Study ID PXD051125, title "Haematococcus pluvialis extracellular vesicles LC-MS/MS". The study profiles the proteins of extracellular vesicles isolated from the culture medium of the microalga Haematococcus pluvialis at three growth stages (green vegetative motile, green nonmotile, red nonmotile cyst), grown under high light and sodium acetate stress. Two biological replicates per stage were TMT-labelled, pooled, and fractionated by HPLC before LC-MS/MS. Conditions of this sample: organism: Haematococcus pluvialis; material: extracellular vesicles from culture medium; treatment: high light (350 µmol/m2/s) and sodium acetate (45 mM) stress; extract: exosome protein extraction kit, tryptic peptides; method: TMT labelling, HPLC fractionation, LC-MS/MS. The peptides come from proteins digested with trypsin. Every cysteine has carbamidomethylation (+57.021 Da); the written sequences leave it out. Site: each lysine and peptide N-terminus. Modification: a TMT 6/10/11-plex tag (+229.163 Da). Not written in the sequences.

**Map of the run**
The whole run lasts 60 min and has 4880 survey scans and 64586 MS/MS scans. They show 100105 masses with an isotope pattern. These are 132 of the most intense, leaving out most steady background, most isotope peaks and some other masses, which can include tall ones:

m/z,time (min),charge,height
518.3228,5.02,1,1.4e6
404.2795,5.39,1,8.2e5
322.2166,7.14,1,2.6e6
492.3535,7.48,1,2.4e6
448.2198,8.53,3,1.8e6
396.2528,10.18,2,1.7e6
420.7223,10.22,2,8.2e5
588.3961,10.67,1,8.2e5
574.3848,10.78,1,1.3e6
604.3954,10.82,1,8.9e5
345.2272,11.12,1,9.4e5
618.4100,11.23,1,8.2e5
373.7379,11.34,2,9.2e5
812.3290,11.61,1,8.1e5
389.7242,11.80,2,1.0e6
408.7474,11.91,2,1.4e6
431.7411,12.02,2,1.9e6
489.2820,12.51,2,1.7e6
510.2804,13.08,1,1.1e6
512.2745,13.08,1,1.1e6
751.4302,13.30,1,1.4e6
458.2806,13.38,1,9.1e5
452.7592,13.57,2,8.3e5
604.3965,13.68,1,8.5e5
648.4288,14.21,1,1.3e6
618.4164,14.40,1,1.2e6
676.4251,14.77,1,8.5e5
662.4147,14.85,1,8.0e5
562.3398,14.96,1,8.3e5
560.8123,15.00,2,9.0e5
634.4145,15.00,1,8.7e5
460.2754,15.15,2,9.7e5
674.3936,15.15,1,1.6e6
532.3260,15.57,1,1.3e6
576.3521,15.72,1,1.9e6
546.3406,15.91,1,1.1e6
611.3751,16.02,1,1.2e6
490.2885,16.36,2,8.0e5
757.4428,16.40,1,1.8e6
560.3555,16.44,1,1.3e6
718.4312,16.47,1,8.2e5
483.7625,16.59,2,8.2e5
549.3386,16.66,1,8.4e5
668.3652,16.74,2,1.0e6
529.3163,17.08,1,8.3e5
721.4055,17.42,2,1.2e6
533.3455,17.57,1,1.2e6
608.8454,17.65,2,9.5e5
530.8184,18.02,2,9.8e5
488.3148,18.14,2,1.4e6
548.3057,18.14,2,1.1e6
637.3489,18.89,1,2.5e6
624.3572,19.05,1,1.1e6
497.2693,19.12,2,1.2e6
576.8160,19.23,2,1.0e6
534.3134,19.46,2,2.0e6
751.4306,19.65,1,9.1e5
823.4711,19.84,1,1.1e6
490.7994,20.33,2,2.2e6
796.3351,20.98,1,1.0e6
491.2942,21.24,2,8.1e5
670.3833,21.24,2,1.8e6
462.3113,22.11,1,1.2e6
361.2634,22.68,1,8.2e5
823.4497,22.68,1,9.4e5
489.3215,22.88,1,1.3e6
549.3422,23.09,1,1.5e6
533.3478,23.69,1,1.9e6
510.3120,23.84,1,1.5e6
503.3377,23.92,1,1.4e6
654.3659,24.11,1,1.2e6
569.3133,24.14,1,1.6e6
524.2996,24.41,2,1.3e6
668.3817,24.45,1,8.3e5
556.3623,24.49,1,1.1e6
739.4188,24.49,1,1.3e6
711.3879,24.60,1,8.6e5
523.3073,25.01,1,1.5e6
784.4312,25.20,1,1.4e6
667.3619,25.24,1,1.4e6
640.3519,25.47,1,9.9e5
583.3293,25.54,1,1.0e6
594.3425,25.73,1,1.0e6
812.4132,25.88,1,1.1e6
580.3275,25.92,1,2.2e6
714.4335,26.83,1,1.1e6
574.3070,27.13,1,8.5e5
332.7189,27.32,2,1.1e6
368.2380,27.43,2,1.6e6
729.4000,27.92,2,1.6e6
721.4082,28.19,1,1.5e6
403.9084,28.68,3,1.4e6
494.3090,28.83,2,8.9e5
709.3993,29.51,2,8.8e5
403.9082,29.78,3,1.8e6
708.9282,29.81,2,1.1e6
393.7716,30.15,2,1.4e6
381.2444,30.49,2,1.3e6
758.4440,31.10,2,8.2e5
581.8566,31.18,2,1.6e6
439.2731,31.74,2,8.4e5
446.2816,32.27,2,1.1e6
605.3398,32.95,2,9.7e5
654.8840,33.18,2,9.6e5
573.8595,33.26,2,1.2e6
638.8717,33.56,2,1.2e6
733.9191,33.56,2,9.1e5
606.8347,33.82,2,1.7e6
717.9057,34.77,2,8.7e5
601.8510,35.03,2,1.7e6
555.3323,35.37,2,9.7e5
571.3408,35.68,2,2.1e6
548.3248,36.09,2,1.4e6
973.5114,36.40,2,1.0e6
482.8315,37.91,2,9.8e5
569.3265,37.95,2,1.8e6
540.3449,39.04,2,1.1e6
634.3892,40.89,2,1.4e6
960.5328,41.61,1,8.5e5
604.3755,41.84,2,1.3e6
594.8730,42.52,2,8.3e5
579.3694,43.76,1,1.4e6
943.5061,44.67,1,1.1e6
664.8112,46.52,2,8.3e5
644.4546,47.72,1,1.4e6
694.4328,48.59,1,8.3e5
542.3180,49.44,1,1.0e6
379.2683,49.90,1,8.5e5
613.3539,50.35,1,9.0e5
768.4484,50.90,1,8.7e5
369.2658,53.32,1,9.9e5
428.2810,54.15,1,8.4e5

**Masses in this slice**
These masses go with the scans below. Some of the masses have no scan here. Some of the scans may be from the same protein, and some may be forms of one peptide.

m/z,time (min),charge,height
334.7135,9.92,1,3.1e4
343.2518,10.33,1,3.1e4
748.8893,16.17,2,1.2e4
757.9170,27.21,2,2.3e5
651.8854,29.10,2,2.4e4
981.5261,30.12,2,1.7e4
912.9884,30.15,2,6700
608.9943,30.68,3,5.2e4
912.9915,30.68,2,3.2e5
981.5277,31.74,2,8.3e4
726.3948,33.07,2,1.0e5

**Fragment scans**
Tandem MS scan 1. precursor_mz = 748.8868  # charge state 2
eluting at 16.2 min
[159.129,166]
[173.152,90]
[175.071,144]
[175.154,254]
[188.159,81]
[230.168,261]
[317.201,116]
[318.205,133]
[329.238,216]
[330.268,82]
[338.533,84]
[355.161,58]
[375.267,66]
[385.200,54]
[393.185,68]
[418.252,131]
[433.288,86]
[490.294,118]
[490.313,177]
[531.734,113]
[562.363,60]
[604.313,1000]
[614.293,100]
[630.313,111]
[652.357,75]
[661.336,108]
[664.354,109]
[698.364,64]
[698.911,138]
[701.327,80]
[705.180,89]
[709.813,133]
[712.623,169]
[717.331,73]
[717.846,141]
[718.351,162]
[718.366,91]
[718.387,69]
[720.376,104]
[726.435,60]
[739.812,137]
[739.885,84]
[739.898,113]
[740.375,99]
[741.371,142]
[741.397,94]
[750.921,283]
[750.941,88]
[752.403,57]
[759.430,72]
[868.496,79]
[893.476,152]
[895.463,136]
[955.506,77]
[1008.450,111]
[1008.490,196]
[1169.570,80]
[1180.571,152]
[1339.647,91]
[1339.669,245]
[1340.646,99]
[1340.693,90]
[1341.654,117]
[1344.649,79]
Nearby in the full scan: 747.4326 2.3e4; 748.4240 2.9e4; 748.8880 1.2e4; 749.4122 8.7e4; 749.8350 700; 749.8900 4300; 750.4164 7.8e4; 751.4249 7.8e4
Fragment ions: 604.313 -> b4, 230.168 -> intact tag, 1008.490 -> y8, 490.313 -> y3, 893.476 -> y7, 1180.571 -> y10, 418.252 -> b2, 317.201 -> b1, 661.336 -> b5, 740.375 -> prec-NH3(2+), 739.885 -> prec-H2O(2+)
Top hit: STADGSVCGGK
Estimated probability: 0.98
Not ruled out: n/a
Protein: Golgi apparatus protein 1 (HaLaN_20773, A0A699ZWZ7, Haematococcus lacustris)

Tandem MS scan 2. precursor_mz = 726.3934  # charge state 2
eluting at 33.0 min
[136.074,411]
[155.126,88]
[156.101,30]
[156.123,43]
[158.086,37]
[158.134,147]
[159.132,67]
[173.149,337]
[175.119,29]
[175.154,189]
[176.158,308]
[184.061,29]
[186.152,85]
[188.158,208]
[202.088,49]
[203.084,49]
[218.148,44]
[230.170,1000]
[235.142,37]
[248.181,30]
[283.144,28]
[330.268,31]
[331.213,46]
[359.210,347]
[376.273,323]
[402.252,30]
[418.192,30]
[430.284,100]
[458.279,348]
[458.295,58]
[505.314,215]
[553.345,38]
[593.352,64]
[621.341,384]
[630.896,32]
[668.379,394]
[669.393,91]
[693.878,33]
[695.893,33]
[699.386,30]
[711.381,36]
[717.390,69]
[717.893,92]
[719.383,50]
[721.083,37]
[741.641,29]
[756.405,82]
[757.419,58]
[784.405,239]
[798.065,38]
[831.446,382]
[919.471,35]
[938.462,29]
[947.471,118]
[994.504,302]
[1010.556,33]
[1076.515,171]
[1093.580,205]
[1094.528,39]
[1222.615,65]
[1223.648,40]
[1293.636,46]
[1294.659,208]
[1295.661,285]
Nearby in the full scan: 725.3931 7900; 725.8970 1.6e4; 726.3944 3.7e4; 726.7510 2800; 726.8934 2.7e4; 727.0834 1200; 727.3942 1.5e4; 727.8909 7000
Fragment ions: 230.170 -> intact tag, 136.074 -> Imm-Y, 668.379 -> y3, 621.341 -> b3, 831.446 -> y4, 458.279 -> b2, 359.210 -> b1, 376.273 -> y1, 994.504 -> y5, 784.405 -> b4, 505.314 -> y2, 1093.580 -> y6, 1076.515 -> b6, 947.471 -> b5, 430.284 -> a2, 717.893 -> prec-NH3(2+), 756.405 -> a4, 717.390 -> prec-H2O(2+), 593.352 -> a3, 331.213 -> a1, 919.471 -> a5
Top hit: EVYYYEK
Estimated probability: 0.99
Not ruled out: n/a
Protein: Golgi apparatus protein 1 (HaLaN_20773, A0A699ZWZ7, Haematococcus lacustris)

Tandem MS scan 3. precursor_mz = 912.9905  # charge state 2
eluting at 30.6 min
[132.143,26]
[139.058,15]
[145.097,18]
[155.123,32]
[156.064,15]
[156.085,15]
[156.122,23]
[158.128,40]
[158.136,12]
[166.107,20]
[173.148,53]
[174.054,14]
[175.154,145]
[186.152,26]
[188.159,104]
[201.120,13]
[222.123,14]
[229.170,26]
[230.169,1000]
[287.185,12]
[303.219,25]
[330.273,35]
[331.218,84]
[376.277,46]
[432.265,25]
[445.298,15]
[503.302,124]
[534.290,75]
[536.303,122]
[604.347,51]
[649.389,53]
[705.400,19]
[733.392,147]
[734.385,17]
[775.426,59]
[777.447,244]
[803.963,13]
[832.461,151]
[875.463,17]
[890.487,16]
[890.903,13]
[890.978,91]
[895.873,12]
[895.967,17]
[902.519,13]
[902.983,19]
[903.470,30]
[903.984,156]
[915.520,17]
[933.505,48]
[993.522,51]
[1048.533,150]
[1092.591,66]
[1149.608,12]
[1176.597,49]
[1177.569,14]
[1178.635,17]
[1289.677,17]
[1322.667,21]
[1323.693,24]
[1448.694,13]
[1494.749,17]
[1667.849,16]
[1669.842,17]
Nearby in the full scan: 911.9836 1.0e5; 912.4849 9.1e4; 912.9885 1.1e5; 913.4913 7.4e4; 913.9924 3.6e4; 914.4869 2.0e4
Fragment ions: 230.169 -> intact tag, 777.447 -> y4, 903.984 -> prec-H2O(2+), 832.461 -> b6, 1048.533 -> b8, 733.392 -> b5, 503.302 -> b3, 536.303 -> y2, 331.218 -> b1, 1092.591 -> y7, 649.389 -> y3, 993.522 -> y6, 604.347 -> b4, 1176.597 -> b9, 933.505 -> b7, 376.277 -> y1, 303.219 -> a1, 432.265 -> b2, 1322.667 -> y9, 705.400 -> a5, 1289.677 -> b10, 1494.749 -> y11
Top hit: TTATEVTDQICK
Estimated probability: 0.99
Not ruled out: n/a
Protein: Ribosomal_S13_N domain-containing protein (HaLaN_30603, A0A6A0AF72, Haematococcus lacustris)

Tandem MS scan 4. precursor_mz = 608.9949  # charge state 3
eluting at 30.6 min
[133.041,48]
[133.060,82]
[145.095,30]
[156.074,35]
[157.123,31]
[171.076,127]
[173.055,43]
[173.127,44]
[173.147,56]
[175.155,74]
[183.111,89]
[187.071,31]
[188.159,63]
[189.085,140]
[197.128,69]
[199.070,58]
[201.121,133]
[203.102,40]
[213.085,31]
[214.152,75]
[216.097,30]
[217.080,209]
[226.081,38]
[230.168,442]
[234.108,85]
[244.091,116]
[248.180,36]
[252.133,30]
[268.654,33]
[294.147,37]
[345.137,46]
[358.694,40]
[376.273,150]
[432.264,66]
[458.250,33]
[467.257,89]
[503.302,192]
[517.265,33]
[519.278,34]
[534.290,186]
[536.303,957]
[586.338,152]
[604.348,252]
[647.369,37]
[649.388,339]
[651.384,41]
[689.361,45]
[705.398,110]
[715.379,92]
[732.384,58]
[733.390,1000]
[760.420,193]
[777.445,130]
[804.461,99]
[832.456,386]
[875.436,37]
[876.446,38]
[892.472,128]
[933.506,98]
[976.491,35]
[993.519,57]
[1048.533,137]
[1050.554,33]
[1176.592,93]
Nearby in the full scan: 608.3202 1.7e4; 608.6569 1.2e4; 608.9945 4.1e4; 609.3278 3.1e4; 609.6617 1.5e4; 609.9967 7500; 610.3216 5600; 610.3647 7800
The same neutral mass as scan 3, at another charge and at about the same time. Shared peaks include scan 3's b7, b8, b9, y1, y2, y3, y4 and y6.
Fragment ions: 733.390 -> b5, 536.303 -> y2, 230.168 -> intact tag, 832.456 -> b6, 649.388 -> y3, 604.348 -> b4, 217.080 -> internal TD, 760.420 -> y4-NH3, 503.302 -> b3, 586.338 -> b4-H2O, 376.273 -> y1, 189.085 -> internal TD-CO, 1048.533 -> b8, 201.121 -> internal VT, 777.445 -> y4, 892.472 -> y5, 244.091 -> internal DQ, 705.398 -> a5, 804.461 -> a6, 933.506 -> b7, 1176.592 -> b9, 715.379 -> b5-H2O, 183.111 -> internal VT-H2O, 432.264 -> b2, 199.070 -> internal TD-H2O, 993.519 -> y6, 133.041 -> Imm-C(cam), 345.137 -> internal TDQ, 173.127 -> internal VT-CO, 976.491 -> y6-NH3, 519.278 -> y2-NH3, 268.654 -> y2(2+), 216.097 -> internal DQ-CO
Top hit: TTATEVTDQICK
Estimated probability: 0.99
Not ruled out: n/a
Protein: Ribosomal_S13_N domain-containing protein (HaLaN_30603, A0A6A0AF72, Haematococcus lacustris)

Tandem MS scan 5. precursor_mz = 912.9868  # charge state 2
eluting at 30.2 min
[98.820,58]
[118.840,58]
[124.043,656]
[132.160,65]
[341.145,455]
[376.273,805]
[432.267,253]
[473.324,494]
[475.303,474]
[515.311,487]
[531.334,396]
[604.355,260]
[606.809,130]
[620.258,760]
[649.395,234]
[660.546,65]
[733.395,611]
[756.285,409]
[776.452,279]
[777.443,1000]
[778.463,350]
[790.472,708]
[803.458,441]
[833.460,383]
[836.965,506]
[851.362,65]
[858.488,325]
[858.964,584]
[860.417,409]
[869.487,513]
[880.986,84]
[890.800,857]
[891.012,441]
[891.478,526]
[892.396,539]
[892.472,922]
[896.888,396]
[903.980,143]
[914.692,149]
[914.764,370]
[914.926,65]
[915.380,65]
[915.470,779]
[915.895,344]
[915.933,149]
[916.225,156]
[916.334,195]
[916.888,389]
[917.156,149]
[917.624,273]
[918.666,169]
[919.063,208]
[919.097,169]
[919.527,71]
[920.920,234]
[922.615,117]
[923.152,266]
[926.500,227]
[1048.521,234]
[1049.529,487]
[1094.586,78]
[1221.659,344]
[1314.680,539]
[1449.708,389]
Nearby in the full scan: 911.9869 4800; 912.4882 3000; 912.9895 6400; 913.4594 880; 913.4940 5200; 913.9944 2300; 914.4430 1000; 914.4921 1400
The same neutral mass as scan 4, in a different charge state and at about the same time. The peaks in common include scan 4's b2, b4, b5, b8, y1, y3, y4 and y5.
Fragment ions: 777.443 -> y4, 892.472 -> y5, 376.273 -> y1, 733.395 -> b5, 475.303 -> a3, 1449.708 -> b11, 604.355 -> b4, 432.267 -> b2, 649.395 -> y3, 1048.521 -> b8, 903.980 -> prec-H2O(2+)
Top hit: TTATEVTDQICK
Estimated probability: 0.99
Not ruled out: n/a
Protein: Ribosomal_S13_N domain-containing protein (HaLaN_30603, A0A6A0AF72, Haematococcus lacustris)

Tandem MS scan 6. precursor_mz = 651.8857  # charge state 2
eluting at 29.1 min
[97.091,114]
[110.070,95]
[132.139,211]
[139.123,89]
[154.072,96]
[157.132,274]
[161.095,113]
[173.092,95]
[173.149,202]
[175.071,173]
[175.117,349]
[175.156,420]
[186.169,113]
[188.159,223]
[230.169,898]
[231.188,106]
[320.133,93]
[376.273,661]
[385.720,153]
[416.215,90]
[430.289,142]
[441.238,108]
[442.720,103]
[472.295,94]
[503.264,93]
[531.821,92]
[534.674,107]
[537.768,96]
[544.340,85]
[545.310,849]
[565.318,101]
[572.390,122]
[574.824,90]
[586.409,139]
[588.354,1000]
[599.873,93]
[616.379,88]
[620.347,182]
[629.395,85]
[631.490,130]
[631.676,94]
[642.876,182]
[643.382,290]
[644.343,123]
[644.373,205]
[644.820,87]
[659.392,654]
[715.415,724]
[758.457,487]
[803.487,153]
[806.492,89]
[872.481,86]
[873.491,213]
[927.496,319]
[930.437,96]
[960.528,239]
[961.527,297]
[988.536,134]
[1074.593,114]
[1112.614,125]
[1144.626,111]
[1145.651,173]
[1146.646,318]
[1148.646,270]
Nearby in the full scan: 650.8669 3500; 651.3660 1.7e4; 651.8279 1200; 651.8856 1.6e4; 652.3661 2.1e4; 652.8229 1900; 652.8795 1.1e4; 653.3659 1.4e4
Fragment ions: 588.354 -> y3, 230.169 -> intact tag, 545.310 -> b3, 715.415 -> b5, 376.273 -> y1, 659.392 -> y4, 758.457 -> y5, 927.496 -> b7, 643.382 -> prec-NH3(2+), 960.528 -> y7, 873.491 -> y6, 644.373 -> b4, 642.876 -> prec-H2O(2+), 430.289 -> b2
Top hit: LSDVAPDK
Estimated probability: 0.99
Not ruled out: n/a
Protein: Dynein heavy chain ATP-binding dynein motor region domain-containing protein (HaLaN_05731, A0A699YLN5, Haematococcus lacustris)

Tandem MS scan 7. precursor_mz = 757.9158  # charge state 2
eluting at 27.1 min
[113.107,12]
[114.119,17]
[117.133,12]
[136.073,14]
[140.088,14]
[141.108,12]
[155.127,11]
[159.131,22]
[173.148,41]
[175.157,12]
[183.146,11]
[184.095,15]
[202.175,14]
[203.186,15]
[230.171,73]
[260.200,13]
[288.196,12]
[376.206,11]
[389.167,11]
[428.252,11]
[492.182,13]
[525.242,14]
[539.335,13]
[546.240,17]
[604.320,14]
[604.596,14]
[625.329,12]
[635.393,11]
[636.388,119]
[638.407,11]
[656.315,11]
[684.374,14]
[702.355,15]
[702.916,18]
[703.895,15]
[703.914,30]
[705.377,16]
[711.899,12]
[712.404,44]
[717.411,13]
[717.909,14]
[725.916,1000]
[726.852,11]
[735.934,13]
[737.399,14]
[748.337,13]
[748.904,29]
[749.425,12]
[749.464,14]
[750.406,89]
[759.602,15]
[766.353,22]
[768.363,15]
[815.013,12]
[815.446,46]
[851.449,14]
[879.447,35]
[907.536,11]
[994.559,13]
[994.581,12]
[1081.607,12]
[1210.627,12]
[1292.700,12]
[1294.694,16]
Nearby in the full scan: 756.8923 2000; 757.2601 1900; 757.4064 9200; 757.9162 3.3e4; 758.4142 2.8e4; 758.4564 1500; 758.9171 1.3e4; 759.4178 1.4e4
Fragment ions: 725.916 -> prec-CH4SO(2+), 636.388 -> y3, 815.446 -> b7-CH4SO, 879.447 -> b7, 748.904 -> prec-H2O(2+), 766.353 -> b6, 702.355 -> b6-CH4SO, 749.464 -> y4, 136.073 -> Imm-Y, 851.449 -> a7, 748.337 -> b6-H2O, 539.335 -> y2, 1081.607 -> y8, 1210.627 -> y9-H2O, 994.581 -> y7, 907.536 -> y6
Top hit: GM[+15.9949]SSSALPYK
Estimated probability: 0.90
Not ruled out: n/a
Protein: Ribosomal_S13_N domain-containing protein (HaLaN_30603, A0A6A0AF72, Haematococcus lacustris)

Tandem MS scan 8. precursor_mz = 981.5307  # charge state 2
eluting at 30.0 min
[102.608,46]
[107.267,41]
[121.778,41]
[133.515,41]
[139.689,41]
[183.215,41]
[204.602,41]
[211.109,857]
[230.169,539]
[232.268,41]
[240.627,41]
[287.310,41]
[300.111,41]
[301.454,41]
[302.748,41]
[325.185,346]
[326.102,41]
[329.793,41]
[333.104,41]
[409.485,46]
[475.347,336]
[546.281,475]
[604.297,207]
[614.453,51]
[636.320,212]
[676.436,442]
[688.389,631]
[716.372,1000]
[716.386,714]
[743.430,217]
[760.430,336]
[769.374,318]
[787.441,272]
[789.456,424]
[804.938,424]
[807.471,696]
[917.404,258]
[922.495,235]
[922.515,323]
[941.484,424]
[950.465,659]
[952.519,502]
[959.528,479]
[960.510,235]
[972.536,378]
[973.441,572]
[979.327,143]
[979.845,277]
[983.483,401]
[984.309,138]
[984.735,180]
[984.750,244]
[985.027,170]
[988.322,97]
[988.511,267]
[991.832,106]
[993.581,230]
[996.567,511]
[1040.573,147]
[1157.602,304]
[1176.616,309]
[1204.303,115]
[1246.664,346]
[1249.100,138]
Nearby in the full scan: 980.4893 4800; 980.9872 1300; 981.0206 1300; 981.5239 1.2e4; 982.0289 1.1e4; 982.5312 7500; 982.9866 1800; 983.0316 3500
Fragment ions: no ion series assigned
Top hit: unknown

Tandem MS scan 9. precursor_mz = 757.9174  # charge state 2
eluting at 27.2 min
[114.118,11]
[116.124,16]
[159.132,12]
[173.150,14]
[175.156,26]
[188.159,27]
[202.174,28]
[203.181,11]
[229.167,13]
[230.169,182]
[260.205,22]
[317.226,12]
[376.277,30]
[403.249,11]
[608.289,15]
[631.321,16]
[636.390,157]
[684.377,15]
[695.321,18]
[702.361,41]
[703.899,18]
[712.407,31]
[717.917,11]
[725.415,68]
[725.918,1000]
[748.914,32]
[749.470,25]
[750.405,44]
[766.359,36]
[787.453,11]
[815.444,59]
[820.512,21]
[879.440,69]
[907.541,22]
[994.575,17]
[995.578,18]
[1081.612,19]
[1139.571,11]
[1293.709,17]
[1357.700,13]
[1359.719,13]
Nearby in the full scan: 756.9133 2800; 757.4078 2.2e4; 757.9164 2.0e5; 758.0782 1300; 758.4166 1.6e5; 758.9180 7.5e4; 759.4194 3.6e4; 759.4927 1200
Same precursor as scan 7 and at about the same time. Recurring here: that scan's b6, b7, y3, y4, y6, y7 and y8.
Fragment ions: 725.918 -> prec-CH4SO(2+), 230.169 -> intact tag, 636.390 -> y3, 879.440 -> b7, 815.444 -> b7-CH4SO, 702.361 -> b6-CH4SO, 766.359 -> b6, 748.914 -> prec-H2O(2+), 376.277 -> y1, 749.470 -> y4, 907.541 -> y6, 820.512 -> y5, 1081.612 -> y8, 995.578 -> y7 13C, 695.321 -> b5, 994.575 -> y7, 631.321 -> b5-CH4SO, 608.289 -> b4
Top hit: GM[+15.9949]SSSALPYK
Estimated probability: 0.99
Not ruled out: n/a
Protein: Ribosomal_S13_N domain-containing protein (HaLaN_30603, A0A6A0AF72, Haematococcus lacustris)

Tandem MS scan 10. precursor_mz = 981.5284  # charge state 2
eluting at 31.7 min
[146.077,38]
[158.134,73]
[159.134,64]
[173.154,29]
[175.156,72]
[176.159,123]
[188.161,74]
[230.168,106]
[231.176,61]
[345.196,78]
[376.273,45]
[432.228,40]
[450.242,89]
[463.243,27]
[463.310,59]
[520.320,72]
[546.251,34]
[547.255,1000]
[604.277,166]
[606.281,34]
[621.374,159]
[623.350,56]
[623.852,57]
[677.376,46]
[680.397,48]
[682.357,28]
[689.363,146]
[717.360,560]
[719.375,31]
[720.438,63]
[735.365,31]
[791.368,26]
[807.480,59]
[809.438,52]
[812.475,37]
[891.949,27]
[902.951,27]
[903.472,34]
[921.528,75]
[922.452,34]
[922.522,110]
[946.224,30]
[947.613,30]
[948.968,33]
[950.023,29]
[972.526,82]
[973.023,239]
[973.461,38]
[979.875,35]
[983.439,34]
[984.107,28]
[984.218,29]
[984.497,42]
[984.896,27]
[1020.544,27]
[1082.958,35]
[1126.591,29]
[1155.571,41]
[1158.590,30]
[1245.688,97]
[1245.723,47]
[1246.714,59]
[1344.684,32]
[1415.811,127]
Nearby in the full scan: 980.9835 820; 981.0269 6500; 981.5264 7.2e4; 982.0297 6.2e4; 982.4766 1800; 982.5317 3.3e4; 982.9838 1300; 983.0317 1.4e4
Fragment ions: 547.255 -> b3, 717.360 -> b5, 973.023 -> prec-NH3(2+), 604.277 -> b4, 621.374 -> y4, 689.363 -> a5, 1415.811 -> y12, 230.168 -> intact tag, 1245.688 -> y10, 972.526 -> prec-H2O(2+), 345.196 -> b1, 921.528 -> y7, 520.320 -> y3, 720.438 -> y5, 463.310 -> y2, 807.480 -> y6, 623.852 -> y10(2+) 13C, 623.350 -> y10(2+), 809.438 -> y14(2+), 376.273 -> y1, 1155.571 -> b9, 432.228 -> b2
Top hit: DSN[+0.9840]GIPQVNSVTGSK
Estimated probability: 0.99
Not ruled out: n/a
Protein: Ribosomal_S13_N domain-containing protein (HaLaN_30603, A0A6A0AF72, Haematococcus lacustris)

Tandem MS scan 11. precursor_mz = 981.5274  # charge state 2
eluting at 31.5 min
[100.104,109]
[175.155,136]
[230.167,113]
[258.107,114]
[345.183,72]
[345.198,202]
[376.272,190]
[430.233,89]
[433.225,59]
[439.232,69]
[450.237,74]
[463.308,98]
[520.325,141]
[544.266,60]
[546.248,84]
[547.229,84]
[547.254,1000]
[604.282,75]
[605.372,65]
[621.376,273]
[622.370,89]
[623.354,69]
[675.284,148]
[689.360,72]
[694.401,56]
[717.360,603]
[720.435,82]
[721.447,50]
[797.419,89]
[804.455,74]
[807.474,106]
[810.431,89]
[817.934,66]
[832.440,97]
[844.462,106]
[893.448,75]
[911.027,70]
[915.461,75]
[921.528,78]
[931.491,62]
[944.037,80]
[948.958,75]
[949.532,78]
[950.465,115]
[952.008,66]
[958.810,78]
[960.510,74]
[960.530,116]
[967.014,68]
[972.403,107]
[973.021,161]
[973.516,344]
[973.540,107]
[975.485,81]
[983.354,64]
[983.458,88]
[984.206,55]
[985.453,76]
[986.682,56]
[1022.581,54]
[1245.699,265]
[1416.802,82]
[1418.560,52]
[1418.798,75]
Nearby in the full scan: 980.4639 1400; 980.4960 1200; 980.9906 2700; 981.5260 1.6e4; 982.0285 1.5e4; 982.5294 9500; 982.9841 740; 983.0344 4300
The same precursor as scan 10 and at about the same time. Shared peaks include scan 10's y2, y3, y4, y5, y6, y7, y10 and y10(2+).
Fragment ions: 547.254 -> b3, 717.360 -> b5, 973.516 -> prec-NH3(2+) 13C, 621.376 -> y4, 1245.699 -> y10, 345.198 -> b1, 376.272 -> y1, 973.021 -> prec-NH3(2+), 520.325 -> y3, 807.474 -> y6, 463.308 -> y2, 720.435 -> y5, 921.528 -> y7, 604.282 -> b4, 439.232 -> internal PQVN, 623.354 -> y10(2+)
Top hit: DSN[+0.9840]GIPQVNSVTGSK
Estimated probability: 0.98
Not ruled out: n/a
Protein: Ribosomal_S13_N domain-containing protein (HaLaN_30603, A0A6A0AF72, Haematococcus lacustris)

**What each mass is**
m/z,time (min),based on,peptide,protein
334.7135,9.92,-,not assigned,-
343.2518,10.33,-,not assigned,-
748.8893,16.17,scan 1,STADGSVCGGK,Golgi apparatus protein 1 (A0A699ZWZ7)
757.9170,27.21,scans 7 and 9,GM[+15.9949]SSSALPYK,Ribosomal_S13_N domain-containing protein (A0A6A0AF72)
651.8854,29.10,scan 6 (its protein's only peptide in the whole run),LSDVAPDK,Dynein heavy chain ATP-binding dynein motor region domain-containing protein (A0A699YLN5) (rests on one peptide)
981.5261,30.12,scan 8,not assigned,-
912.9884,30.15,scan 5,TTATEVTDQICK,Ribosomal_S13_N domain-containing protein (A0A6A0AF72)
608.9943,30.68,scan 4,TTATEVTDQICK,Ribosomal_S13_N domain-containing protein (A0A6A0AF72)
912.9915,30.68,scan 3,TTATEVTDQICK,Ribosomal_S13_N domain-containing protein (A0A6A0AF72)
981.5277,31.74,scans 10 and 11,DSN[+0.9840]GIPQVNSVTGSK,Ribosomal_S13_N domain-containing protein (A0A6A0AF72)
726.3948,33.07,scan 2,EVYYYEK,Golgi apparatus protein 1 (A0A699ZWZ7)

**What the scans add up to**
- Scans 1 and 2: 2 peptides of Golgi apparatus protein 1 (HaLaN_20773, A0A699ZWZ7, Haematococcus lacustris). These scans cover residues 415-425 and 445-451 of its 509 residues.
- Scans 3, 4, 5, 7, 9, 10 and 11: 3 peptides of Ribosomal_S13_N domain-containing protein (HaLaN_30603, A0A6A0AF72, Haematococcus lacustris). These scans cover residues 10-19, 28-39 and 56-70 of its 178 residues.